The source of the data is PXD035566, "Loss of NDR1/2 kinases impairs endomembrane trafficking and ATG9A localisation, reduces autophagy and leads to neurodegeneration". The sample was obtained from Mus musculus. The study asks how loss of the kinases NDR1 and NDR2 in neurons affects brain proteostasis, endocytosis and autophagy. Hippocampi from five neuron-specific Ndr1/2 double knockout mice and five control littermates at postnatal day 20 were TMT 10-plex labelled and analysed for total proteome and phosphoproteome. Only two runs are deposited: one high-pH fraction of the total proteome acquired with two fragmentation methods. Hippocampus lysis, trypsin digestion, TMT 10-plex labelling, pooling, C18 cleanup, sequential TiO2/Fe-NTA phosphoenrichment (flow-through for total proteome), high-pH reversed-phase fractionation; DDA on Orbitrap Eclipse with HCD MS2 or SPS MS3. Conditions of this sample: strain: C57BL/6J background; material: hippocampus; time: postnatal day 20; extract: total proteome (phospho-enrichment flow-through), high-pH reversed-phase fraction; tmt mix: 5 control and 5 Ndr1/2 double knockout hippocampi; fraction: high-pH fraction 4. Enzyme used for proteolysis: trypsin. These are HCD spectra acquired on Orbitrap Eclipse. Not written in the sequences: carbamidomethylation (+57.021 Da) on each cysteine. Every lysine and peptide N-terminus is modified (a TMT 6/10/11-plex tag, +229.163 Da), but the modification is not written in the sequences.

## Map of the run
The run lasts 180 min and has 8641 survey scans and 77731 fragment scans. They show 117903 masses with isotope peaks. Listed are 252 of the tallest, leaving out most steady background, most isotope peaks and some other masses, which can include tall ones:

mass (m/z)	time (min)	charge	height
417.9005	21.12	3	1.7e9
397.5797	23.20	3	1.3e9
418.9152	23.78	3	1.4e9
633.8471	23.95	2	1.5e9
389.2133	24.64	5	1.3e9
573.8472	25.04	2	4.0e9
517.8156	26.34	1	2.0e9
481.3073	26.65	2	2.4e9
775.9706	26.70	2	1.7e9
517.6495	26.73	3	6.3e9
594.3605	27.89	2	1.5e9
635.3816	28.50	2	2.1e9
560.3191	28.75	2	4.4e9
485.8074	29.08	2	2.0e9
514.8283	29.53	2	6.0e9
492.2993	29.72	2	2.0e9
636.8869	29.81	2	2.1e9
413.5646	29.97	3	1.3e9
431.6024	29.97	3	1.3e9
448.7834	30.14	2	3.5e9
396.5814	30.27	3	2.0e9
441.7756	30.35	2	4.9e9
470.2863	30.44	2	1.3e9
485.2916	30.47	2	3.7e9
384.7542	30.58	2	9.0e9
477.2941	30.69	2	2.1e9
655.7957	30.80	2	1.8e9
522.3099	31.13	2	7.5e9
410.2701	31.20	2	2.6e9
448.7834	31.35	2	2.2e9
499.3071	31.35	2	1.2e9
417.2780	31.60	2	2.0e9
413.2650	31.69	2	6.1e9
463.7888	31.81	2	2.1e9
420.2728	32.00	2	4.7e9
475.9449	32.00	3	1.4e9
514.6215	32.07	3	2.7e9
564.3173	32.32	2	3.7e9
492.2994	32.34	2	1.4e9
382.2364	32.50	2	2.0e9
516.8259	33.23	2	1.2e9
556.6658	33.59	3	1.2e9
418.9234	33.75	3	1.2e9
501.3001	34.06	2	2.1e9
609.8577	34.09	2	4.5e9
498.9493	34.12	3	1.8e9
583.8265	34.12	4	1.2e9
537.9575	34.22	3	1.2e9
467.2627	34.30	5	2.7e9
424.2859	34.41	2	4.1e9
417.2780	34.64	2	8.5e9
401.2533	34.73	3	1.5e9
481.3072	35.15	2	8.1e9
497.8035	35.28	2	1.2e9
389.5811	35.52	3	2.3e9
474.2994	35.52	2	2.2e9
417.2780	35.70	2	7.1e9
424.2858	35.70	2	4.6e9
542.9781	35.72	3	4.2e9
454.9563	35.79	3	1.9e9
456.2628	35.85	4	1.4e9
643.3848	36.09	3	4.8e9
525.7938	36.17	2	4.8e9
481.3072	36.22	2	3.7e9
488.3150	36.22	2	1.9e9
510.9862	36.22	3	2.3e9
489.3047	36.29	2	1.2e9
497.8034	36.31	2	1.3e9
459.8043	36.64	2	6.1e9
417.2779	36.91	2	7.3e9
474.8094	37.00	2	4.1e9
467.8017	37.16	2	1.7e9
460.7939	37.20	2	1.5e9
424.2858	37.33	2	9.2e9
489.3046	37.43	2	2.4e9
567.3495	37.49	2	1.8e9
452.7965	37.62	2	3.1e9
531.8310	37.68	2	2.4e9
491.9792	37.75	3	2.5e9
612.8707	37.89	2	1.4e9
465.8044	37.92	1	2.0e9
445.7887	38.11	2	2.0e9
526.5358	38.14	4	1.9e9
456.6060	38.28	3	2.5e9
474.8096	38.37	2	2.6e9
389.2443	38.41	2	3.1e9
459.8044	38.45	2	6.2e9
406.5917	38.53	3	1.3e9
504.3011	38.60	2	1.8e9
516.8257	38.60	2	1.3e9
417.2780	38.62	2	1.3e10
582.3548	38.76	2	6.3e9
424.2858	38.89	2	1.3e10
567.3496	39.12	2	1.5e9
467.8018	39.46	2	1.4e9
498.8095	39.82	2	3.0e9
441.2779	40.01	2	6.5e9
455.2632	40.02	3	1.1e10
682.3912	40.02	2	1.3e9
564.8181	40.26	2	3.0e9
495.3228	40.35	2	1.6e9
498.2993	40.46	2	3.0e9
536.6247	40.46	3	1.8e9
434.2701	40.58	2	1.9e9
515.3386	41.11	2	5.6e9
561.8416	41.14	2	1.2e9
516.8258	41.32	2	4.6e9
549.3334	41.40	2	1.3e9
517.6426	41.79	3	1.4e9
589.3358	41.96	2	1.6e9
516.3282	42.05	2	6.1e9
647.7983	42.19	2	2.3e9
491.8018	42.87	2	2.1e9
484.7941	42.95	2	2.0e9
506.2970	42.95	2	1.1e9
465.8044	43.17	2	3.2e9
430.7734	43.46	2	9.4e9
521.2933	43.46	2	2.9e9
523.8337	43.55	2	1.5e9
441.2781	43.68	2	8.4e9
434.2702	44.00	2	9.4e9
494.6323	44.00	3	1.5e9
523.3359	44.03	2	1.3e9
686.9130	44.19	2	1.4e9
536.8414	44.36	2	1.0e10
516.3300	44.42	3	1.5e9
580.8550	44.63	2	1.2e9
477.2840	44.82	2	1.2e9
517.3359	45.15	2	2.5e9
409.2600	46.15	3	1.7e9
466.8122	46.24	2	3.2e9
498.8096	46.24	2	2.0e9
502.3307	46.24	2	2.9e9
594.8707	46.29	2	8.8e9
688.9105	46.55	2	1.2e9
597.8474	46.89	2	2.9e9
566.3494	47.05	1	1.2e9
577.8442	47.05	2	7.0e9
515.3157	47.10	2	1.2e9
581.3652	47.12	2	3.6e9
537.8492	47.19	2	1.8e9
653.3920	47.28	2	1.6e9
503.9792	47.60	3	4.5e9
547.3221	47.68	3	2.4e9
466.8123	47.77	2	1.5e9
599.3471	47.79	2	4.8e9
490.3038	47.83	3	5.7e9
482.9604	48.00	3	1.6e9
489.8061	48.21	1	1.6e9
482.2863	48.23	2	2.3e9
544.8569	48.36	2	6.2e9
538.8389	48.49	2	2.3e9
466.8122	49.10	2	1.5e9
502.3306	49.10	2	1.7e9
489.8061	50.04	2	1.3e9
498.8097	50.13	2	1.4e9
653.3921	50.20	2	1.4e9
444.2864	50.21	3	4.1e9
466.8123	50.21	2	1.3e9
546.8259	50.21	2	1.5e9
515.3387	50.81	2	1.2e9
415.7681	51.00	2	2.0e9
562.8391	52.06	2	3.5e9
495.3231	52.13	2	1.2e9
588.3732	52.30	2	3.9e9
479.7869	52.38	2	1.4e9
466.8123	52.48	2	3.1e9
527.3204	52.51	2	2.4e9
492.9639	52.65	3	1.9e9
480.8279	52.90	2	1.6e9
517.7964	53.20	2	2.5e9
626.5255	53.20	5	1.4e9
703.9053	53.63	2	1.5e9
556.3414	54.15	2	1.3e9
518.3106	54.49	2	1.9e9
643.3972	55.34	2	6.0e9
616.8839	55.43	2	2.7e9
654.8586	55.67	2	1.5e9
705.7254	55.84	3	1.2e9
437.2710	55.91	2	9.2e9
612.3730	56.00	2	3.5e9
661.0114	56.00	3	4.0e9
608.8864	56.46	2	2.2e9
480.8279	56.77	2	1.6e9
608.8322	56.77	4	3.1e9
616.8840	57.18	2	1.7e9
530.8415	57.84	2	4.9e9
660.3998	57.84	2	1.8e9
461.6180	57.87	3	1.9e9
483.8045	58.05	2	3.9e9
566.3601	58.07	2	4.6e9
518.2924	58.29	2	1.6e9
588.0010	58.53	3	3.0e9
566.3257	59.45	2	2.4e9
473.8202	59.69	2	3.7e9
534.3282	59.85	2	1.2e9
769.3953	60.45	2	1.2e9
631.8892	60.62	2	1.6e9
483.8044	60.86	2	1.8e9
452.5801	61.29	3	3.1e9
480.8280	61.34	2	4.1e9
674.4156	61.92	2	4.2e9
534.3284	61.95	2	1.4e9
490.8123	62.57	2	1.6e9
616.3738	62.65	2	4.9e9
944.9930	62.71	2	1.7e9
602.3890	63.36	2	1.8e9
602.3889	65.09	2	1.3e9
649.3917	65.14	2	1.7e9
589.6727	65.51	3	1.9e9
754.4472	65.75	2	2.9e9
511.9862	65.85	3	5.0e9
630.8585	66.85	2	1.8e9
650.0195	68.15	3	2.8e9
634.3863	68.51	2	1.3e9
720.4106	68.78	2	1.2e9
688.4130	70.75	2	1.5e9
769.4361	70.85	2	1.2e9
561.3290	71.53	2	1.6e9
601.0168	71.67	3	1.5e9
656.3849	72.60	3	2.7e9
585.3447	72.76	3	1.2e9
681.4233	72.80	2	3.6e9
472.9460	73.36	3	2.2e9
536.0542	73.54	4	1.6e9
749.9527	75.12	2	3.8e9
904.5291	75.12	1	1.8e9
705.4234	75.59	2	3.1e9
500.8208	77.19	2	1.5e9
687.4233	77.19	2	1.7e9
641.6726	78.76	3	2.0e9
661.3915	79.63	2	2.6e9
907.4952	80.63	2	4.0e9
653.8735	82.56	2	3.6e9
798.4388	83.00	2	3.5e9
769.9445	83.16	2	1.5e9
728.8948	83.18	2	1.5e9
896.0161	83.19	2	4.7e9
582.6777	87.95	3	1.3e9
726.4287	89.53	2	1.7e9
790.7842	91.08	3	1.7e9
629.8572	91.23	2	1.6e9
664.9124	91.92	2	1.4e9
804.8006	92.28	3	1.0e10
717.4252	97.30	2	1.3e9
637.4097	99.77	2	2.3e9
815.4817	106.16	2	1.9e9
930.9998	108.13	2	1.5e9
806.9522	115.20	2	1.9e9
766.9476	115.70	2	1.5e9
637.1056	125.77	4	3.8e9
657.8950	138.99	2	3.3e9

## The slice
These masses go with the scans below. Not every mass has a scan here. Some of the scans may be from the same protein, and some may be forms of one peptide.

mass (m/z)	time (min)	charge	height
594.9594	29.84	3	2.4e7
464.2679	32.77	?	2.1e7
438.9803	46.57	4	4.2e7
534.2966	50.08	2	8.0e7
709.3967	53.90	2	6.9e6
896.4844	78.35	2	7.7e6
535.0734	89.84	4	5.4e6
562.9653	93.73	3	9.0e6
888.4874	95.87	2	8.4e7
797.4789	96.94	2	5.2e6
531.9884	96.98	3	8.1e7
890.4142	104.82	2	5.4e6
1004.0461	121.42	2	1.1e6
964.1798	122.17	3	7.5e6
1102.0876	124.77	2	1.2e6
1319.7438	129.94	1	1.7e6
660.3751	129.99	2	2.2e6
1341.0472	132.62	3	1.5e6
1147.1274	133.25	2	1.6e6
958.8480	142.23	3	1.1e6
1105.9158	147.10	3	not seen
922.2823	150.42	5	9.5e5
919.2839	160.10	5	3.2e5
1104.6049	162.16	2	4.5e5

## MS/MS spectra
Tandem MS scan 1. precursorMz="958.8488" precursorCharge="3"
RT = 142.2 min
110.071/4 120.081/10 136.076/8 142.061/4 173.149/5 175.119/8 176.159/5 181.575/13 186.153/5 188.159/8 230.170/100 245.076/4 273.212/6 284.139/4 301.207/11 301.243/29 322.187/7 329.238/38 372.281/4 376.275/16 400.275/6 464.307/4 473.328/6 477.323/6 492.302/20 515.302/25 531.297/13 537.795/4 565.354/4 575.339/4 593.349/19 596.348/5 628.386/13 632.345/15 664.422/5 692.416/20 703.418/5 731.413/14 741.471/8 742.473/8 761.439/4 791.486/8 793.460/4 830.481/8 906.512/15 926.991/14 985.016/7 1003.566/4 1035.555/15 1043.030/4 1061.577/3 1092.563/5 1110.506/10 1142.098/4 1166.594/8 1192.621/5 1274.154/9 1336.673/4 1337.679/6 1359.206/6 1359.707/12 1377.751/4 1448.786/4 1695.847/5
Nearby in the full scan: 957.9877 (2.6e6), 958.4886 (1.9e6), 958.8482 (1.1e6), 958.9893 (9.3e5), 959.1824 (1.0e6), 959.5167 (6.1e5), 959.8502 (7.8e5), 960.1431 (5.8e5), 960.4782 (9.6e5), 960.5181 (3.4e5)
Fragment matches:
  120.081 immonium F
  136.076 immonium Y
  230.170 whole tag
  245.076 internal-DE
  301.243 a1
  329.238 b1
  376.275 y1
  464.307 a2
  477.323 y2
  492.302 b2
  531.297 y7-NH3 2+
  565.354 a3
  575.339 b3-H2O
  593.349 b3
  596.348 y8 2+
  664.422 a4
  692.416 b4
  791.486 b5
  793.460 y5
  906.512 b6
  985.016 y15 2+
  1035.555 b7
  1061.577 y7-NH3
  1166.594 b8
  1377.751 y10
  1448.786 y11
Match: VYTVVDEMFLAGEIRETSQTK - 99%
Source protein: AP-2 complex subunit sigma (Ap2s1, P62743)

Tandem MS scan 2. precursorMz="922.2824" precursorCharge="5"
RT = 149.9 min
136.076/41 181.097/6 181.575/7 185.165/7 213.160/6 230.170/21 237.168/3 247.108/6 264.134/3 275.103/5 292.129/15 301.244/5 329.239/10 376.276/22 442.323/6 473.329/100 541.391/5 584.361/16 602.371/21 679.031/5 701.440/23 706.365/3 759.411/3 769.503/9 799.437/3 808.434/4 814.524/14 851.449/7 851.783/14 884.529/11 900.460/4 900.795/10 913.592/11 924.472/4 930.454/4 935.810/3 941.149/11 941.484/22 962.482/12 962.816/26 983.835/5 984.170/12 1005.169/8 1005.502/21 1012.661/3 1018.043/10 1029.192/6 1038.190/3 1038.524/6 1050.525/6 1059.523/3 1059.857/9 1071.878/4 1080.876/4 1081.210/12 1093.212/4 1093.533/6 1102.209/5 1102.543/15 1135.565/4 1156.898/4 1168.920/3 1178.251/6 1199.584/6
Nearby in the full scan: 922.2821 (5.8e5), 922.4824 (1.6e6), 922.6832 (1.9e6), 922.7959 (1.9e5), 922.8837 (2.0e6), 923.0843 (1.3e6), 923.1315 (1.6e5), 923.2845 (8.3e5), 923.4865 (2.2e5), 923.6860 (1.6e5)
Fragment matches:
  136.076 immonium Y
  185.165 internal-LV-CO
  213.160 internal-LV
  230.170 whole tag
  237.168 y2 2+
  264.134 internal-QY-CO
  292.129 internal-QY
  301.244 a1
  329.239 b1
  376.276 y1
  442.323 b2
  473.329 y2
  541.391 b3
  584.361 y3-H2O
  602.371 y3
  679.031 b15 3+
  701.440 y4
  759.411 b17 3+
  769.503 b5
  808.434 b18 3+
  814.524 y5
  851.449 b19 3+
  851.783 b19 3+ iso1
  884.529 b6
  900.460 b20 3+
  900.795 b20 3+ iso1
  913.592 y6
  962.482 b22 3+
  962.816 b22 3+ iso1
  1005.169 b23 3+
  1005.502 b23 3+ iso1
  1012.661 y7
  1018.043 b15 2+
  1059.523 b24 3+
  1059.857 b24 3+ iso1
  1102.209 b25 3+
  1102.543 b25 3+ iso1
Match: VLVLDDTNHERERLDQLFEM[Oxidation]ADQYQYQVVLVEPK - 99%
Source protein: 2',3'-cyclic-nucleotide 3'-phosphodiesterase (Cnp, P16330)

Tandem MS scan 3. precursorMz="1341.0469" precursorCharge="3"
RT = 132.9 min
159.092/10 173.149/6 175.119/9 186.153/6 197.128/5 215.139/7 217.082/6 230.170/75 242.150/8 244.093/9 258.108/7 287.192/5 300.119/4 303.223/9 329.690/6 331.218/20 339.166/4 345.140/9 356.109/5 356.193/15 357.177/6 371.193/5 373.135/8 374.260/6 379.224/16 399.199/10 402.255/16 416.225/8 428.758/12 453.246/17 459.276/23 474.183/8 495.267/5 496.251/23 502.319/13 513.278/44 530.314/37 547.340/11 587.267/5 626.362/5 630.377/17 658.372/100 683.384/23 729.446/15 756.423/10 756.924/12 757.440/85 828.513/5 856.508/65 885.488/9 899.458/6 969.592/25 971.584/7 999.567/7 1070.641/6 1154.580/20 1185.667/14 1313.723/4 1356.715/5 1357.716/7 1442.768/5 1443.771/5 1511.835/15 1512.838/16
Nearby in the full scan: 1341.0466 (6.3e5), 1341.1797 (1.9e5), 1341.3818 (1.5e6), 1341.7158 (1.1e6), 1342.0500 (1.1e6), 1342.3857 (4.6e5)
Fragment matches:
  159.092 immonium W
  175.119 y1
  197.128 internal-LT-H2O
  215.139 internal-LT
  217.082 internal-TD
  230.170 whole tag
  242.150 internal-LQ
  244.093 internal-DQ
  258.108 internal-QE
  300.119 internal-PSD
  303.223 a1
  331.218 b1
  339.166 internal-PPGS
  345.140 internal-TDQ
  356.193 internal-GAQV
  371.193 internal-QEL
  373.135 internal-DQE
  374.260 a2
  399.199 y4-NH3
  402.255 b2
  416.225 y4
  459.276 b3
  474.183 internal-TDQE
  495.267 y5-H2O
  496.251 y5-NH3
  502.319 a4
  513.278 y5
  530.314 b4
  626.362 y6
  630.377 a5
  658.372 b5
  683.384 y7
  729.446 a6
  756.423 y13 2+
  756.924 y13 2+ iso1
  757.440 b6
  828.513 a7
  856.508 b7
  885.488 internal-PSDLDK
  899.458 y9
  969.592 b8
  1070.641 b9
  1154.580 y12
  1185.667 b10
  1313.723 b11
  1442.768 b12
  1443.771 b12 iso1
  1511.835 y13
  1512.838 y13 iso1
Match: TAGAQVVLTDQELQLWPSDLDKPSASEGLPPGSR - 99%
Source protein: 2',3'-cyclic-nucleotide 3'-phosphodiesterase (Cnp, P16330)

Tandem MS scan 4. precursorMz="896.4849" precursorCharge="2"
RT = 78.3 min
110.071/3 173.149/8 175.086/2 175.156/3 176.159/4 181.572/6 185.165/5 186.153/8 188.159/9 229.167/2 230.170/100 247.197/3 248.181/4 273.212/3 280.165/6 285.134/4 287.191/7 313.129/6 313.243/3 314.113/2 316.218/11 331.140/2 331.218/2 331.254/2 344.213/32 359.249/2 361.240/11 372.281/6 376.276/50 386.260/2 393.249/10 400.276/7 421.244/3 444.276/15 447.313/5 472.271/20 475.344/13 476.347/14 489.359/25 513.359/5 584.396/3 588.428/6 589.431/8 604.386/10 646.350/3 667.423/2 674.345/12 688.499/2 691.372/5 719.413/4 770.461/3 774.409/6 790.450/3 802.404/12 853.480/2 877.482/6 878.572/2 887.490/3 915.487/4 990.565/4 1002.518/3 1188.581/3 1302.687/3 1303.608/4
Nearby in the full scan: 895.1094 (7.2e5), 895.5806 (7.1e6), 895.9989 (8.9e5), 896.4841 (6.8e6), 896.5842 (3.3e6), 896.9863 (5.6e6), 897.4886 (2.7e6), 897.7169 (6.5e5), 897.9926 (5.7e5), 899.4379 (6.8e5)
Fragment matches:
  230.170 whole tag
  316.218 a1
  331.140 internal-QW[Oxidation]
  344.213 b1
  359.249 y1-NH3
  376.276 y1
  444.276 a2
  472.271 b2
  489.359 y2
  604.386 y3
  646.350 a3
  674.345 b3
  719.413 y4
  774.409 a4
  790.450 y5
  802.404 b4
  877.482 y6
  887.490 a5
  915.487 b5
  990.565 y7
  1002.518 b6
  1188.581 b8
  1302.687 y9-H2O
  1303.608 b9
Match: NQW[Oxidation]QLSADDLK - 90%
Source protein: 2',3'-cyclic-nucleotide 3'-phosphodiesterase (Cnp, P16330)

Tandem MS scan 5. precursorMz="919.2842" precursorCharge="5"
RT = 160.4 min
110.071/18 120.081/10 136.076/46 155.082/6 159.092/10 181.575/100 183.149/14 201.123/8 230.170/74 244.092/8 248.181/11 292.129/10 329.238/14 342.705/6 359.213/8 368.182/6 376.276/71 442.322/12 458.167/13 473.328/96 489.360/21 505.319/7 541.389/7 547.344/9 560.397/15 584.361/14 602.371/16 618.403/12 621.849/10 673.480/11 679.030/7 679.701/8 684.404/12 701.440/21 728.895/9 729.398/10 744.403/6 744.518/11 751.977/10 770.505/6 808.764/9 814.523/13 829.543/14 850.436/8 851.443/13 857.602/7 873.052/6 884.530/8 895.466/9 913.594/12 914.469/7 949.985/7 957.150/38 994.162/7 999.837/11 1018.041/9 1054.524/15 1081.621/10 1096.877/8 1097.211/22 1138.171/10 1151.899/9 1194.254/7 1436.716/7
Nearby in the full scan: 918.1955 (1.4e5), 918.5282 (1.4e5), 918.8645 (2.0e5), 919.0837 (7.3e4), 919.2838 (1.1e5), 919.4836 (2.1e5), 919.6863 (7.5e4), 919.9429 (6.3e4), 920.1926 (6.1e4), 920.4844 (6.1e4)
Fragment matches:
  110.071 immonium H
  120.081 immonium F
  136.076 immonium Y
  230.170 whole tag
  244.092 internal-DQ
  292.129 internal-QY
  329.238 b1
  376.276 y1
  442.322 b2
  473.328 y2
  541.389 b3
  584.361 y3-H2O
  602.371 y3
  679.030 b15 3+
  701.440 y4
  814.523 y5
  851.443 b19 3+
  884.530 b6
  895.466 b13-NH3 2+
  913.594 y6
  957.150 b22 3+
  999.837 b23 3+
  1018.041 b15 2+
  1096.877 b25 3+
  1097.211 b25 3+ iso1
Match: VLVLDDTNHERERLDQLFEMADQYQYQVVLVEPK with an M+1 precursor - 90%
Source protein: 2',3'-cyclic-nucleotide 3'-phosphodiesterase (Cnp, P16330)

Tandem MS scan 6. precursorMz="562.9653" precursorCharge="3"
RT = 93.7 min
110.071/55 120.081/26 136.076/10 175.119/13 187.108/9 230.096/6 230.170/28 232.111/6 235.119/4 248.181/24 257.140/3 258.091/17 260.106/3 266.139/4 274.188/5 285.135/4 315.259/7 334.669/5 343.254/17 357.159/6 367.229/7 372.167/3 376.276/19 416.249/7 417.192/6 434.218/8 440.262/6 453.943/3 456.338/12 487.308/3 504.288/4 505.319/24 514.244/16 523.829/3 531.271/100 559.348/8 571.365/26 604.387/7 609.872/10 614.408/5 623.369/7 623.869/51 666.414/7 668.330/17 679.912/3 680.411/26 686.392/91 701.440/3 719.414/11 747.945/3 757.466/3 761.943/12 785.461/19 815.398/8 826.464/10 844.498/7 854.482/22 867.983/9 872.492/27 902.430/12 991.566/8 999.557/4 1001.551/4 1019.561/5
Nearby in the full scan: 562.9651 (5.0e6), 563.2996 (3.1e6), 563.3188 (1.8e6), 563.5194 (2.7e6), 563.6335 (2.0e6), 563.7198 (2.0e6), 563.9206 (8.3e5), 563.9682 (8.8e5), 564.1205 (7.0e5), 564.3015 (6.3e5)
Fragment matches:
  110.071 immonium H
  120.081 immonium F
  175.119 y1
  187.108 internal-VS
  230.096 internal-PC-CO
  230.170 whole tag
  232.111 internal-CV-CO
  235.119 internal-HP
  257.140 internal-FH-CO
  258.091 internal-PC
  260.106 internal-CV
  266.139 y4 2+
  274.188 y2
  285.135 internal-FH
  315.259 a1
  334.669 y5 2+
  343.254 b1
  357.159 internal-PCV
  372.167 internal-SFH
  417.192 y3-NH3
  434.218 y3
  456.338 b2
  514.244 y4-NH3
  531.271 y4
  571.365 b3
  668.330 y5
  686.392 b4
  757.466 a5
  785.461 b5
  815.398 y6
  844.498 a6
  854.482 b6-H2O
  872.492 b6
  902.430 y7
  991.566 a7
  1001.551 b7-H2O
  1019.561 b7
Match: LLDDVSFHPCVR - 99%
Source protein: AP-3 complex subunit mu-2 (Ap3m2, Q8R2R9)

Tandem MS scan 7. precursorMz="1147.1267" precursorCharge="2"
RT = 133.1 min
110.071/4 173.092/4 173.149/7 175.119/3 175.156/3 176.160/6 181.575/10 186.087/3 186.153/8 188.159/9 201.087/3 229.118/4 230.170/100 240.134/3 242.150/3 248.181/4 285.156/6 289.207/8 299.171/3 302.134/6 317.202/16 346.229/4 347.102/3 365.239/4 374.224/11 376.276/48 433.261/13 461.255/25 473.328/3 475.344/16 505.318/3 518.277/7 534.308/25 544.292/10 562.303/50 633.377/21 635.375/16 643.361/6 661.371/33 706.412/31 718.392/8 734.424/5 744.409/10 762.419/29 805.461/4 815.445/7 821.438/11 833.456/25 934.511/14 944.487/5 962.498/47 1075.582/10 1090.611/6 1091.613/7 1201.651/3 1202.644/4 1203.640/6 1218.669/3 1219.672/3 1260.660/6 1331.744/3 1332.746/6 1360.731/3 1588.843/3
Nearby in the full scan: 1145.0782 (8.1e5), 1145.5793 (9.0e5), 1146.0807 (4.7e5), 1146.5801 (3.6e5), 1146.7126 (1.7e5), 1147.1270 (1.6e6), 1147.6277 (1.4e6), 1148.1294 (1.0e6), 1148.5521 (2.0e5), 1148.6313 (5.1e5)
Fragment matches:
  173.092 internal-TA
  186.087 internal-QG
  201.087 internal-AE
  229.118 internal-ID
  230.170 whole tag
  242.150 internal-IQ
  285.156 internal-QGV
  289.207 a1
  299.171 internal-IQG
  302.134 internal-TAE
  317.202 b1
  346.229 a2
  347.102 internal-DAC
  374.224 b2
  376.276 y1
  433.261 a3
  461.255 b3
  475.344 y2
  534.308 a4
  544.292 b4-H2O
  562.303 b4
  633.377 a5
  635.375 y3
  643.361 b5-H2O
  661.371 b5
  706.412 y4
  734.424 a6
  744.409 b6-H2O
  762.419 b6
  805.461 a7
  815.445 b7-H2O
  821.438 y5
  833.456 b7
  944.487 b8-H2O
  962.498 b8
  1075.582 b9
  1090.611 y8
  1091.613 y8 iso1
  1201.651 y9-NH3
  1202.644 y9-NH3 iso1
  1203.640 b10
  1218.669 y9
  1219.672 y9 iso1
  1260.660 b11
  1331.744 y10
Match: SGSTVTAEIQGVIDACVK - 99%
Source protein: AP-3 complex subunit mu-2 (Ap3m2, Q8R2R9)

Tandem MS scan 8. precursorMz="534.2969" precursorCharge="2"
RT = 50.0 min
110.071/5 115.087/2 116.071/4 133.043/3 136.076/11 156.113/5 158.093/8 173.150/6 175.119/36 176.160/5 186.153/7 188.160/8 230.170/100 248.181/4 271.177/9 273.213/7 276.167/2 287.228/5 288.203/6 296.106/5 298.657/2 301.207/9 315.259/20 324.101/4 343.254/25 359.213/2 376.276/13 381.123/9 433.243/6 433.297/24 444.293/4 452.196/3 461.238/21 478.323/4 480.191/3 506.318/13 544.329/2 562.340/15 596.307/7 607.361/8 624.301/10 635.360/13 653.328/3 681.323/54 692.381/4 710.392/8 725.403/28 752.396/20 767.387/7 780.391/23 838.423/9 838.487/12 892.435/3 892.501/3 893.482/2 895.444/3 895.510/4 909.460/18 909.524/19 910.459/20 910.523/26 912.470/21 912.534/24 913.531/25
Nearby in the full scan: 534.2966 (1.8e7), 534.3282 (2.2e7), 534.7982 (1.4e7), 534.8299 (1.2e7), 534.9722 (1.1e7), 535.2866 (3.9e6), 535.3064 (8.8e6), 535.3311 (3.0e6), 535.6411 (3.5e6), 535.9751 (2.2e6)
Fragment matches:
  133.043 immonium C(cam)
  136.076 immonium Y
  158.093 y1-NH3
  175.119 y1
  230.170 whole tag
  271.177 y2-NH3
  273.213 a1
  288.203 y2
  301.207 b1
  381.123 internal-CYG
  433.243 a2
  444.293 y4
  461.238 b2
  480.191 internal-CYGV
  596.307 a3
  607.361 y5
  624.301 b3
  653.328 a4
  681.323 b4
  752.396 a5
  767.387 y6
  780.391 b5
  893.482 b6
Match: ACYGVLR - 99%
Source protein: Small ribosomal subunit protein uS3 (Rps3, P62908)

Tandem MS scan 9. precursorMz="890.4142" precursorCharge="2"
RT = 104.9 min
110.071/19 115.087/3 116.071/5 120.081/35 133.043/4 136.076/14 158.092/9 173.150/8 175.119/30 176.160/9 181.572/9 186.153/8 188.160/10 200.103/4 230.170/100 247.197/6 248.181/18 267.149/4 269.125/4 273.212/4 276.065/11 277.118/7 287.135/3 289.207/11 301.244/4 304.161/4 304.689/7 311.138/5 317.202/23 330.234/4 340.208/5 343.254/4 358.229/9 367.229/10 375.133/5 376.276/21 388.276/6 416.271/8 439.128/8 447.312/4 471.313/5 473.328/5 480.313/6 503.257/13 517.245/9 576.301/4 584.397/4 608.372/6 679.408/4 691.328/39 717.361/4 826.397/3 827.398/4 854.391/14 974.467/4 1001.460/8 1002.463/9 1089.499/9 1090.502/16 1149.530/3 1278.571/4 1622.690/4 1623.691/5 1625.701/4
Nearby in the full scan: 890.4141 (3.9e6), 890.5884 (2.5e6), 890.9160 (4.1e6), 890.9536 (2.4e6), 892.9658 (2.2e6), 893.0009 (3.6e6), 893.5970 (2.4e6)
Fragment matches:
  120.081 immonium F
  133.043 immonium C(cam)
  136.076 immonium Y
  158.092 y1-NH3
  175.119 y1
  230.170 whole tag
  287.135 y2-NH3
  289.207 a1
  304.161 y2
  317.202 b1
  375.133 internal-VCD
  388.276 a2
  416.271 b2
  439.128 internal-CDY
  503.257 y4
  576.301 b3
  691.328 b4
  826.397 a5
  854.391 b5
  1001.460 b6
  1002.463 b6 iso1
  1089.499 y8
Match: SVCDYFFEAQER - 99%
Source protein: AP-3 complex subunit mu-2 (Ap3m2, Q8R2R9)

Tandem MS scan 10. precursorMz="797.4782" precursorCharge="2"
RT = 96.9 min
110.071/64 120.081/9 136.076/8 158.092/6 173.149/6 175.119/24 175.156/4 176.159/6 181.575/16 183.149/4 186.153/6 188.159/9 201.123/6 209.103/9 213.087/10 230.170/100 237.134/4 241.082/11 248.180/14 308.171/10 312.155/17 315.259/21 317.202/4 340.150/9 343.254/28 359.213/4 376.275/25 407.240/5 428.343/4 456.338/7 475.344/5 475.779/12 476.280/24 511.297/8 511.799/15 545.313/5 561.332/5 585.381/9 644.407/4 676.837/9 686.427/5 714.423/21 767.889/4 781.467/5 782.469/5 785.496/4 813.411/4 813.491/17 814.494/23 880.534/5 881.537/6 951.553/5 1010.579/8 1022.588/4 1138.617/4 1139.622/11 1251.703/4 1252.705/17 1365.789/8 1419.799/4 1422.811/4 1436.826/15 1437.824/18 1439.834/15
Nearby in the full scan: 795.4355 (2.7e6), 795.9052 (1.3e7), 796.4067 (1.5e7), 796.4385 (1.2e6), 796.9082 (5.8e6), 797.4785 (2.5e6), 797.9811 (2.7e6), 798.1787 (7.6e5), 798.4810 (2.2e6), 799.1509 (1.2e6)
Fragment matches:
  110.071 immonium H
  158.092 y1-NH3
  175.119 y1
  230.170 whole tag
  308.171 internal-VHA
  315.259 a1
  343.254 b1
  407.240 internal-VHAV
  428.343 a2
  456.338 b2
  475.779 b6 2+
  511.297 b7 2+
  585.381 b3
  644.407 y6
  686.427 a4
  714.423 b4
  781.467 y7
  785.496 a5
  813.491 b5
  880.534 y8
  1138.617 y10
  1251.703 y11
Match: LIEEVHAVVTVR - 99%
Source protein: AP-2 complex subunit sigma (Ap2s1, P62743)

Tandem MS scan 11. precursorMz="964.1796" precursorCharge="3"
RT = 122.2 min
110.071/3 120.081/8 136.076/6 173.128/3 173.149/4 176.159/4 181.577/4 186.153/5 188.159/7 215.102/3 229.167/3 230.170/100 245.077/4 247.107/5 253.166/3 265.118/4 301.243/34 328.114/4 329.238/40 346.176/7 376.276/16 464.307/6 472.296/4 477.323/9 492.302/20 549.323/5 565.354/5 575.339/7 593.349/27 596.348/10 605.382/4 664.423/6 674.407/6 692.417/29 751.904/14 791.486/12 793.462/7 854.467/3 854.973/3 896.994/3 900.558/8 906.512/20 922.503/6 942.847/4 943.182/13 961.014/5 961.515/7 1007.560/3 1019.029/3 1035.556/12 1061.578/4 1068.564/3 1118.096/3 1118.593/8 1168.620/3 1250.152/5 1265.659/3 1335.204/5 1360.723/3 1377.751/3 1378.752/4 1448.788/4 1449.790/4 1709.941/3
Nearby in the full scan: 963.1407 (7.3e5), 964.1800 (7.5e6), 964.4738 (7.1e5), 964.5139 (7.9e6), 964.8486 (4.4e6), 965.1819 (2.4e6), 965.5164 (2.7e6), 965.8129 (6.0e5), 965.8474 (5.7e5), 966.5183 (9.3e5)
Against scan 1, this peptide measures about 15.99 Da heavier. Recurring here: that scan's b6, b7, y1, y2, y5, y8 2+, y10 and y11.
Fragment matches:
  120.081 immonium F
  136.076 immonium Y
  215.102 internal-VD
  230.170 whole tag
  245.077 internal-DE
  247.107 internal-YT-H2O
  265.118 internal-YT
  301.243 a1
  329.238 b1
  376.276 y1
  464.307 a2
  477.323 y2
  492.302 b2
  565.354 a3
  575.339 b3-H2O
  593.349 b3
  596.348 y8 2+
  605.382 y3
  664.423 a4
  674.407 b4-H2O
  692.417 b4
  791.486 b5
  793.462 y5
  854.973 y13 2+
  906.512 b6
  922.503 y6
  942.847 precursor-CH4SO 3+
  1007.560 a7
  1035.556 b7
  1061.578 y7-NH3
  1118.593 b8-CH4SO
  1265.659 b9-CH4SO
  1360.723 y10-NH3
  1377.751 y10
  1378.752 b10-CH4SO
  1448.788 y11
  1449.790 b11-CH4SO
Match: VYTVVDEM[Oxidation]FLAGEIRETSQTK - 99%
Source protein: AP-2 complex subunit sigma (Ap2s1, P62743)

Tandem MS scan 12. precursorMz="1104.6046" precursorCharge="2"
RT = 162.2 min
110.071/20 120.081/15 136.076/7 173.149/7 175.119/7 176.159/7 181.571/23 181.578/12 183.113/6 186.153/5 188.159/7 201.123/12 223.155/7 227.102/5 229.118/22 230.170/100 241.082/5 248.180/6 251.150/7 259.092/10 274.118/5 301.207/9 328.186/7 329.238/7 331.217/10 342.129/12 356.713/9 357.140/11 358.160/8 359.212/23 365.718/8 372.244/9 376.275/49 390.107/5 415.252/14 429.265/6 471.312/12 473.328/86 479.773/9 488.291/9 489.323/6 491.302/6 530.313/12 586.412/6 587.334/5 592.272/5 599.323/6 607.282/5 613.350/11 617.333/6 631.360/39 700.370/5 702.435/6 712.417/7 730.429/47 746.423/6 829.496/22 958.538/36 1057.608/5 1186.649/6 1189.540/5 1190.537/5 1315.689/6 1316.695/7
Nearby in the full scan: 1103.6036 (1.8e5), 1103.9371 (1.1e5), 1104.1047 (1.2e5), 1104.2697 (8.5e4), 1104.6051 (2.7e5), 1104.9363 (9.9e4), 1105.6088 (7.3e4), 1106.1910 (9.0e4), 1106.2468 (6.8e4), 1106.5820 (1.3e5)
Fragment matches: none made
Match: unassigned

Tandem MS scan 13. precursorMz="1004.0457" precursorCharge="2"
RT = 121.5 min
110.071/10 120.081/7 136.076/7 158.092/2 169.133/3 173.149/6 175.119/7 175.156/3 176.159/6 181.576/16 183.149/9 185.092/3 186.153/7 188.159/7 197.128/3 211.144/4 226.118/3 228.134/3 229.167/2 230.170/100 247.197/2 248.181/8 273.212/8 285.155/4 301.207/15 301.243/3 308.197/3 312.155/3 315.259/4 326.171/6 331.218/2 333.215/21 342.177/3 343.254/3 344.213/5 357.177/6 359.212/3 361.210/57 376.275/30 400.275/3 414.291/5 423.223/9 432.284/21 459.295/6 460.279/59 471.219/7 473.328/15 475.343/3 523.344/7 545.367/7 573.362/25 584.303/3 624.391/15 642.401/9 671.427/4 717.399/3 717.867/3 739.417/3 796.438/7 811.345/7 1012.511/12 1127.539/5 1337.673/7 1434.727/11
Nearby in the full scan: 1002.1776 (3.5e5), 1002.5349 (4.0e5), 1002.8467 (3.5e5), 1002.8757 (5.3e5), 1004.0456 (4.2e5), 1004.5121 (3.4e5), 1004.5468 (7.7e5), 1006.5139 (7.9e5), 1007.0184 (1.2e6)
Fragment matches:
  120.081 immonium F
  183.149 internal-LP-CO
  211.144 internal-LP
  230.170 whole tag
  308.197 internal-LPP
  326.171 internal-PID
  333.215 a1
  361.210 b1
  376.275 y1
  423.223 internal-PPID
  432.284 a2
  460.279 b2
  523.344 y2
  545.367 a3
  573.362 b3
  624.391 y3
  717.867 y11 2+
  739.417 y4
  796.438 y5
  1012.511 y7
  1127.539 y8
  1337.673 y10
  1434.727 y11
Match: MVLPPIDSEGDTFK - 99%
Source protein: MAP/microtubule affinity-regulating kinase 3 (Mark3, A0A1Y7VNZ6)

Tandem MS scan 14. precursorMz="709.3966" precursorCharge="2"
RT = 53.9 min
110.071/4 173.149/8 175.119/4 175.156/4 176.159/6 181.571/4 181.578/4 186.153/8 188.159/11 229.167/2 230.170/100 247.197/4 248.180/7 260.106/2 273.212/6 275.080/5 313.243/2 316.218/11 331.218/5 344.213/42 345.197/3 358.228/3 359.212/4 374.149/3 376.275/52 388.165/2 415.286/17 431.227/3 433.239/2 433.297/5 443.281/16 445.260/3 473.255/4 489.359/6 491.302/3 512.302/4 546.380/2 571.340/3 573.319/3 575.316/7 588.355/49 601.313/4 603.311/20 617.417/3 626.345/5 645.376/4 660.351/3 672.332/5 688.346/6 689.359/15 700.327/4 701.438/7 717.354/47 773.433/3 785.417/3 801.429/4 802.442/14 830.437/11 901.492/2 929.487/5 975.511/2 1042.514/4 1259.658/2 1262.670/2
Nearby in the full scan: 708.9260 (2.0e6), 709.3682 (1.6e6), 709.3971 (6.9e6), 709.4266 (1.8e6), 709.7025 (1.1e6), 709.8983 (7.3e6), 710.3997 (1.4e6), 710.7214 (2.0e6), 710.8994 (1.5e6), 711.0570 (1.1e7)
Fragment matches:
  230.170 whole tag
  260.106 internal-VC
  275.080 internal-CN
  316.218 a1
  344.213 b1
  374.149 internal-VCN
  376.275 y1
  388.165 internal-CNI
  415.286 a2
  443.281 b2
  491.302 y2
  575.316 a3
  588.355 y3
  603.311 b3
  689.359 a4
  700.327 b4-NH3
  701.438 y4
  717.354 b4
  802.442 a5
  830.437 b5
  975.511 y6
  1042.514 b7
Match: NVCNIPDK - 99%
Source protein: MAM domain-containing glycosylphosphatidylinositol anchor protein 2 (Mdga2, P60755)
Likely also present: ENQSLQIK (2+), giving b2 473.255, y2 489.359, b3 601.313, y3 617.417, b4 688.346, b5 801.429, b6 929.487

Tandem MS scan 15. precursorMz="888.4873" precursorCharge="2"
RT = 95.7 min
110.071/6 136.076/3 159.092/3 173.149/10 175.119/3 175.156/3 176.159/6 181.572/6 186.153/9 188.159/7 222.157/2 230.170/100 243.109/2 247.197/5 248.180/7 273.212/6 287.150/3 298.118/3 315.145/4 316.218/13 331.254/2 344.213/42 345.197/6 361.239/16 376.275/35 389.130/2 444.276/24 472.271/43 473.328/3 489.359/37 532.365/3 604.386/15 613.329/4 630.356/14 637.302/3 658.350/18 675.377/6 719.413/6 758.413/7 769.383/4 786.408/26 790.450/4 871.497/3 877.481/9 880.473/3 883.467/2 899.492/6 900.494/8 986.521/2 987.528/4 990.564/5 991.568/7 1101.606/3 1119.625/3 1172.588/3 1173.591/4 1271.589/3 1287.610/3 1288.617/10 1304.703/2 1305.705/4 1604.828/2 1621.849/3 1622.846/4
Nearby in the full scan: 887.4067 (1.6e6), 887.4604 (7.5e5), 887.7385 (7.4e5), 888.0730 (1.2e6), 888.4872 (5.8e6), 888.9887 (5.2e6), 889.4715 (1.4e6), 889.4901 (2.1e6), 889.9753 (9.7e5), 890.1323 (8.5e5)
Relative to scan 4, this peptide measures about 16.00 Da lighter. Recurring here: that scan's b2, y1, y2, y3, y4, y5, y6 and y7. Shifted by that mass: scan 4's b3 to 658.350, b4 to 786.408, b5 to 899.492, b6 to 986.521, b8 to 1172.588.
Fragment matches:
  159.092 immonium W
  230.170 whole tag
  287.150 internal-QW-CO
  315.145 internal-QW
  316.218 a1
  344.213 b1
  376.275 y1
  389.130 internal-SADD
  444.276 a2
  472.271 b2
  489.359 y2
  604.386 y3
  630.356 a3
  658.350 b3
  719.413 y4
  758.413 a4
  769.383 b4-NH3
  786.408 b4
  790.450 y5
  871.497 a5
  877.481 y6
  899.492 b5
  986.521 b6
  990.564 y7
  991.568 y7 iso1
  1101.606 y8-NH3
  1172.588 b8
  1287.610 b9
  1304.703 y9
Match: NQWQLSADDLK - 99%
Source protein: 2',3'-cyclic-nucleotide 3'-phosphodiesterase (Cnp, P16330)

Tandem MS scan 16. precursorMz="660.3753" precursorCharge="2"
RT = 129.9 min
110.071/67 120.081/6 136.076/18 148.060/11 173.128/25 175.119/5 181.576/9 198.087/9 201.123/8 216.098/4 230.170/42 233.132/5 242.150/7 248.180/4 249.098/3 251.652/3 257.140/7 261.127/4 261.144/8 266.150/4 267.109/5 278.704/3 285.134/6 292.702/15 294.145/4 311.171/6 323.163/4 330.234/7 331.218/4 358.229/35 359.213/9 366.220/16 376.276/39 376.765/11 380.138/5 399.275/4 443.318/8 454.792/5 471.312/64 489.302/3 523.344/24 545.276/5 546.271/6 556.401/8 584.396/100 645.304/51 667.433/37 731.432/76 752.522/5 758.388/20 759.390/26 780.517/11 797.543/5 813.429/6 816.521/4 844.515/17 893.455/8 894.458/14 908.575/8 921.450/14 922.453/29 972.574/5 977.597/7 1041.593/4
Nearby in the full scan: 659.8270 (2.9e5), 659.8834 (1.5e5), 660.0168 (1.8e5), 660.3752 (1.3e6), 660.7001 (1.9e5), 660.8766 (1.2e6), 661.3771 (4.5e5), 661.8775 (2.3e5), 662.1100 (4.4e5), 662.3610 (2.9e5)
Fragment matches:
  148.060 y1
  230.170 whole tag
  261.144 y2
  330.234 a1
  358.229 b1
  443.318 a2
  471.312 b2
  556.401 a3
  584.396 b3
  667.433 b4-CH4SO
  731.432 b4
  780.517 b5-CH4SO
  816.521 a5
  844.515 b5
  908.575 b6-CH4SO
  972.574 b6
  1041.593 b7-H2O
Match: QLLM[Oxidation]LQSLE - 99%
Source protein: AP-2 complex subunit sigma (Ap2s1, P62743)

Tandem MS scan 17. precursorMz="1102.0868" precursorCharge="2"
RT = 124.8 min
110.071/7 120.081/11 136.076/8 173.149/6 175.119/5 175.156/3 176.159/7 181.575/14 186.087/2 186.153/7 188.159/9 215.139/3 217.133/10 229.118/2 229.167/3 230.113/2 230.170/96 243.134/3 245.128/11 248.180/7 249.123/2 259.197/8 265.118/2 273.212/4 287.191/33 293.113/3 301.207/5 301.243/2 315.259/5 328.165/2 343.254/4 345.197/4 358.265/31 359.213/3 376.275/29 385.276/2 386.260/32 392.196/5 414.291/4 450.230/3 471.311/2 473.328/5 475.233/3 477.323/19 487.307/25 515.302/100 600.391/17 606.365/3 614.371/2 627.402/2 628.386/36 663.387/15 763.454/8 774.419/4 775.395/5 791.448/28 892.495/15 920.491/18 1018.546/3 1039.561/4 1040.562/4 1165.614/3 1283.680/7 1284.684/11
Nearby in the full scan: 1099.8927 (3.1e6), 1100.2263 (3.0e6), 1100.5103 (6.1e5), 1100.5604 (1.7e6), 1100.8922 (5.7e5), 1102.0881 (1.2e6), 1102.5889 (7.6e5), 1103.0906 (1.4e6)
Fragment matches:
  120.081 immonium F
  136.076 immonium Y
  186.087 internal-QG
  215.139 internal-EI-CO
  217.133 internal-PF-CO
  229.118 internal-VE
  230.113 internal-TQ
  230.170 whole tag
  243.134 internal-EI
  245.128 internal-PF
  249.123 internal-FT
  259.197 a1
  265.118 internal-YE-CO
  287.191 b1
  293.113 internal-YE
  358.265 a2
  376.275 y1
  386.260 b2
  392.196 internal-PFF
  477.323 y2
  487.307 a3
  515.302 b3
  600.391 a4
  606.365 y3
  628.386 b4
  663.387 y4
  763.454 a5
  774.419 y5-NH3
  791.448 b5
  892.495 y6
  920.491 b6
  1039.561 y7
  1040.562 y7 iso1
  1283.680 y9
  1284.684 y9 iso1
Match: GVEIYEPFFTQGETK - 99%
Source protein: MAM domain-containing glycosylphosphatidylinositol anchor protein 2 (Mdga2, P60755)

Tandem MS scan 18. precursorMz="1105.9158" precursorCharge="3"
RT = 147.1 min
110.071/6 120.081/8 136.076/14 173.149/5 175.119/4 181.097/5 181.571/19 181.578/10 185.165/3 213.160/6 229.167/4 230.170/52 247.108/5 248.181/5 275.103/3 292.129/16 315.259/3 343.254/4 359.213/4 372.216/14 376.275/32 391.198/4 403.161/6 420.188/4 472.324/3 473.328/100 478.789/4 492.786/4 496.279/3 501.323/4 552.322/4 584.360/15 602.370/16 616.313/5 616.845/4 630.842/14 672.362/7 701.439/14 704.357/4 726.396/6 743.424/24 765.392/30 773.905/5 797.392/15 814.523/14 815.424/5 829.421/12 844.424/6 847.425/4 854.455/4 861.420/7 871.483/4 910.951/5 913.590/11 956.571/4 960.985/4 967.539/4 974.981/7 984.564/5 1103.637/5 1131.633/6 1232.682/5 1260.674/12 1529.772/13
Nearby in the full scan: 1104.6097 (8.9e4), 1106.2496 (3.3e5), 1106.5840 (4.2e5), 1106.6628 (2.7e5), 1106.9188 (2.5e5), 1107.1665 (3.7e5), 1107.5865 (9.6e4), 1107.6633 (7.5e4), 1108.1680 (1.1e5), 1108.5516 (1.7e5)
Against scan 2, this peptide measures about 1291.65 Da lighter. Recurring here: scan 2's y1, y2, y3, y4, y5 and y6. Shifted by that mass, divided by the ion's charge: that scan's b15 2+ to 372.216 (b4 2+ here).
Fragment matches:
  120.081 immonium F
  136.076 immonium Y
  185.165 internal-VL-CO
  213.160 internal-VL
  230.170 whole tag
  292.129 internal-QY
  359.213 b1
  372.216 b4 2+
  376.275 y1
  391.198 internal-YQV
  420.188 internal-QYQ
  473.328 y2
  492.786 b6 2+
  584.360 y3-H2O
  602.370 y3
  630.842 b8 2+
  701.439 y4
  704.357 b9 2+
  726.396 b4-NH3
  743.424 b4
  797.392 b11 2+
  814.523 y5
  854.455 b5-NH3
  861.420 b12 2+
  871.483 b5
  913.590 y6
  956.571 a6
  967.539 b6-NH3
  984.564 b6
  1103.637 a7
  1131.633 b7
  1232.682 a8
  1260.674 b8
  1529.772 b11-CH4SO
Match: ERLDQLFEM[Oxidation]ADQYQYQVVLVEPK - 99%
Source protein: 2',3'-cyclic-nucleotide 3'-phosphodiesterase (Cnp, P16330)

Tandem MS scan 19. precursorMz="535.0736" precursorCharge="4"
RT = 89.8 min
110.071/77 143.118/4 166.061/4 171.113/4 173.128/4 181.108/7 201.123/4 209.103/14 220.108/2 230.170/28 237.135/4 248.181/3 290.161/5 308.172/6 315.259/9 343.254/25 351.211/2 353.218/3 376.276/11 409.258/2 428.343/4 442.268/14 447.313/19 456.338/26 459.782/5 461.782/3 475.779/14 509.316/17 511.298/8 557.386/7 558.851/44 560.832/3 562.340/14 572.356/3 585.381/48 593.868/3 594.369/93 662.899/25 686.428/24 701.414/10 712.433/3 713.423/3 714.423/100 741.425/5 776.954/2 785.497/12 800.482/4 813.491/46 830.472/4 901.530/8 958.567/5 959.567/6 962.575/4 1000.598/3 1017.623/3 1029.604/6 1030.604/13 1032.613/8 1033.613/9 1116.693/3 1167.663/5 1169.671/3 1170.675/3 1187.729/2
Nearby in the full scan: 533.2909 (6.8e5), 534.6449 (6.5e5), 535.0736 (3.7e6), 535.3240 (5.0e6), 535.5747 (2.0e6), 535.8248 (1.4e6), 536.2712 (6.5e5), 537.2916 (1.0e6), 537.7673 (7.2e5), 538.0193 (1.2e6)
Compared with scan 10, this peptide measures about 543.32 Da heavier. Recurring here: that scan's b1, b2, b3, b4, b5, b6 2+ and b7 2+. Moved by the same mass: scan 10's y6 to 1187.729 (y9 here).
Fragment matches:
  110.071 immonium H
  143.118 internal-AV-CO
  171.113 internal-AV
  173.128 internal-VT-CO
  181.108 internal-HA-CO
  201.123 internal-VT
  209.103 internal-HA
  230.170 whole tag
  237.135 internal-VH
  308.172 internal-VHA
  315.259 a1
  343.254 b1
  351.211 y4-NH3 2+
  376.276 y1
  409.258 y5 2+
  428.343 a2
  442.268 y10 3+
  447.313 y2
  456.338 b2
  459.782 y6 2+
  475.779 b6 2+
  509.316 y7 2+
  511.298 b7 2+
  557.386 a3
  558.851 y8 2+
  560.832 b8 2+
  562.340 y3
  585.381 b3
  594.369 y9 2+
  662.899 y10 2+
  686.428 a4
  701.414 y4-NH3
  712.433 y11 2+
  714.423 b4
  776.954 y12 2+
  785.497 a5
  800.482 y5-NH3
  813.491 b5
  901.530 y6-NH3
  1000.598 y7-NH3
  1017.623 y7
  1116.693 y8
  1187.729 y9
Match: LIEEVHAVVTVRDAK - 99%
Source protein: AP-2 complex subunit sigma (Ap2s1, P62743)

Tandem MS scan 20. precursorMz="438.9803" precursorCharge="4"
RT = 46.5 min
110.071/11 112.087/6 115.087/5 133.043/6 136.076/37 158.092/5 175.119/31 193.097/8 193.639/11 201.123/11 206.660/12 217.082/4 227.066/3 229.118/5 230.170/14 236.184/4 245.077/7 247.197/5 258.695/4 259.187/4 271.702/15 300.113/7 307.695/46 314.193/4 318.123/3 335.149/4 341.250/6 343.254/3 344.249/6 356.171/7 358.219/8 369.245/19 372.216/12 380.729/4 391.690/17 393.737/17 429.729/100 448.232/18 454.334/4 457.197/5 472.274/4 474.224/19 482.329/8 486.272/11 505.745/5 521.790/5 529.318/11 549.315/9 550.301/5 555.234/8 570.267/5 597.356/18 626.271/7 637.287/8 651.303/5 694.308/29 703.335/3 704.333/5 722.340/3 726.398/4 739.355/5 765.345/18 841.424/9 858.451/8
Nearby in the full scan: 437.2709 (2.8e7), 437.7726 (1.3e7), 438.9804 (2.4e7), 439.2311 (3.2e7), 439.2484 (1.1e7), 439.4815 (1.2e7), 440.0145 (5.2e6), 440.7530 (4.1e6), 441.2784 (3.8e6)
Fragment matches:
  112.087 immonium R-NH3
  133.043 immonium C(cam)
  136.076 immonium Y
  158.092 y1-NH3
  175.119 y1
  193.639 b1 2+
  201.123 internal-LD-CO
  217.082 internal-DE-CO
  227.066 internal-DE-H2O
  229.118 internal-LD
  230.170 whole tag
  245.077 internal-DE
  307.695 b3 2+
  314.193 y2-NH3
  356.171 y5 2+
  372.216 b4 2+
  391.690 y6 2+
  429.729 b5 2+
  448.232 y7 2+
  474.224 y3-NH3
  482.329 b2-NH3
  486.272 b6 2+
  505.745 y8 2+
  521.790 b7 2+
  550.301 b8 2+
  570.267 y9 2+
  597.356 b3-NH3
  637.287 y4-NH3
  694.308 y5-NH3
  703.335 b10-NH3 2+
  726.398 b4-NH3
  765.345 y6-NH3
  841.424 b5-NH3
  858.451 b5
Match: RLDEDLAGYCRR - 99%
Source protein: 2',3'-cyclic-nucleotide 3'-phosphodiesterase (Cnp, P16330)

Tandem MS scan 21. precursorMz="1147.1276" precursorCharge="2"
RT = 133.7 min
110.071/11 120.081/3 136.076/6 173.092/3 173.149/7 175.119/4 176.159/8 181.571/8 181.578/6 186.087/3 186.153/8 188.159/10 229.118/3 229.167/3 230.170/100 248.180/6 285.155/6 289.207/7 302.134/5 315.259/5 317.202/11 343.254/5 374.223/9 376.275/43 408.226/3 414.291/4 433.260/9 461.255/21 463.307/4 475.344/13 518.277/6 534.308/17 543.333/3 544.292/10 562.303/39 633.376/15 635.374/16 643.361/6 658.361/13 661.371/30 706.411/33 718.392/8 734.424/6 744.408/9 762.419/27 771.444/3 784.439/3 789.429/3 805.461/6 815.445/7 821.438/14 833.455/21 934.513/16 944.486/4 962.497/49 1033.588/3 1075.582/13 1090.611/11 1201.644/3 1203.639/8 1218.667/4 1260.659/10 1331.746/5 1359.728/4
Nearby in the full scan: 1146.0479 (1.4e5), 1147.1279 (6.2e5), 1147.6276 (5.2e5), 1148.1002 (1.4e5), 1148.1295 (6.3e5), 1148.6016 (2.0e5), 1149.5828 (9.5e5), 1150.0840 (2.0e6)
Same precursor as scan 7. Recurring here: that scan's y1, y2, y3, y4, y5, y8, y9 and y10.
Fragment matches:
  173.092 internal-TA
  186.087 internal-QG
  229.118 internal-ID
  230.170 whole tag
  285.155 internal-QGV
  289.207 a1
  302.134 internal-TAE
  317.202 b1
  374.223 b2
  376.275 y1
  433.260 a3
  461.255 b3
  475.344 y2
  534.308 a4
  544.292 b4-H2O
  562.303 b4
  633.376 a5
  635.374 y3
  643.361 b5-H2O
  661.371 b5
  706.411 y4
  734.424 a6
  744.408 b6-H2O
  762.419 b6
  805.461 a7
  815.445 b7-H2O
  821.438 y5
  833.455 b7
  944.486 b8-H2O
  962.497 b8
  1033.588 y7
  1075.582 b9
  1090.611 y8
  1201.644 y9-NH3
  1203.639 b10
  1218.667 y9
  1260.659 b11
  1331.746 y10
  1359.728 b12
Match: SGSTVTAEIQGVIDACVK - 99%
Source protein: AP-3 complex subunit mu-2 (Ap3m2, Q8R2R9)

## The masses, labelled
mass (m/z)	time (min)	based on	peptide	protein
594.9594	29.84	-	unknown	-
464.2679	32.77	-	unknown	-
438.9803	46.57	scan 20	RLDEDLAGYCRR	Cnp
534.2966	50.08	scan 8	ACYGVLR	Rps3
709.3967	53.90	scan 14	NVCNIPDK	Mdga2
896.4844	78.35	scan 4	NQW[Oxidation]QLSADDLK	Cnp
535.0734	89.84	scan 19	LIEEVHAVVTVRDAK	Ap2s1
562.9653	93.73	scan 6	LLDDVSFHPCVR	Ap3m2
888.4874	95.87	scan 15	NQWQLSADDLK	Cnp
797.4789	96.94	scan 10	LIEEVHAVVTVR	Ap2s1
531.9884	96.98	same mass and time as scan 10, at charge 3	LIEEVHAVVTVR	Ap2s1
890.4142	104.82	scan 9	SVCDYFFEAQER	Ap3m2
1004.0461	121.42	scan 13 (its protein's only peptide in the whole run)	MVLPPIDSEGDTFK	Mark3 (rests on one peptide)
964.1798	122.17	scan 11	VYTVVDEM[Oxidation]FLAGEIRETSQTK	Ap2s1
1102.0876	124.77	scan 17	GVEIYEPFFTQGETK	Mdga2
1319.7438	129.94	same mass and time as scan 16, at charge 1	QLLM[Oxidation]LQSLE	Ap2s1
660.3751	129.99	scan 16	QLLM[Oxidation]LQSLE	Ap2s1
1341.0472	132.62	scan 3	TAGAQVVLTDQELQLWPSDLDKPSASEGLPPGSR	Cnp
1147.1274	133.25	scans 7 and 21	SGSTVTAEIQGVIDACVK	Ap3m2
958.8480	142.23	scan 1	VYTVVDEMFLAGEIRETSQTK	Ap2s1
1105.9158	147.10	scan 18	ERLDQLFEM[Oxidation]ADQYQYQVVLVEPK	Cnp
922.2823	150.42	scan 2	VLVLDDTNHERERLDQLFEM[Oxidation]ADQYQYQVVLVEPK	Cnp
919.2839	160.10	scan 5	VLVLDDTNHERERLDQLFEMADQYQYQVVLVEPK with an M+1 precursor	Cnp
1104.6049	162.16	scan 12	unknown	-

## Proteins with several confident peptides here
- Scans 1, 10, 11, 16 and 19: 4 peptides of AP-2 complex subunit sigma (Ap2s1, P62743). These scans cover residues 31-45, 110-130 and 134-142 of its 142 residues.
- Scans 2, 3, 4, 5, 15, 18 and 20: 5 peptides of 2',3'-cyclic-nucleotide 3'-phosphodiesterase (Cnp, P16330). These scans cover residues 102-113, 117-150, 164-174 and 294-327 of its 420 residues.
- Scans 6, 7, 9 and 21: 3 peptides of AP-3 complex subunit mu-2 (Ap3m2, Q8R2R9). These scans cover residues 27-38, 194-211 and 227-238 of its 418 residues.
- Scans 14 and 17: 2 peptides of MAM domain-containing glycosylphosphatidylinositol anchor protein 2 (Mdga2, P60755). These scans cover residues 185-199 and 222-229 of its 949 residues.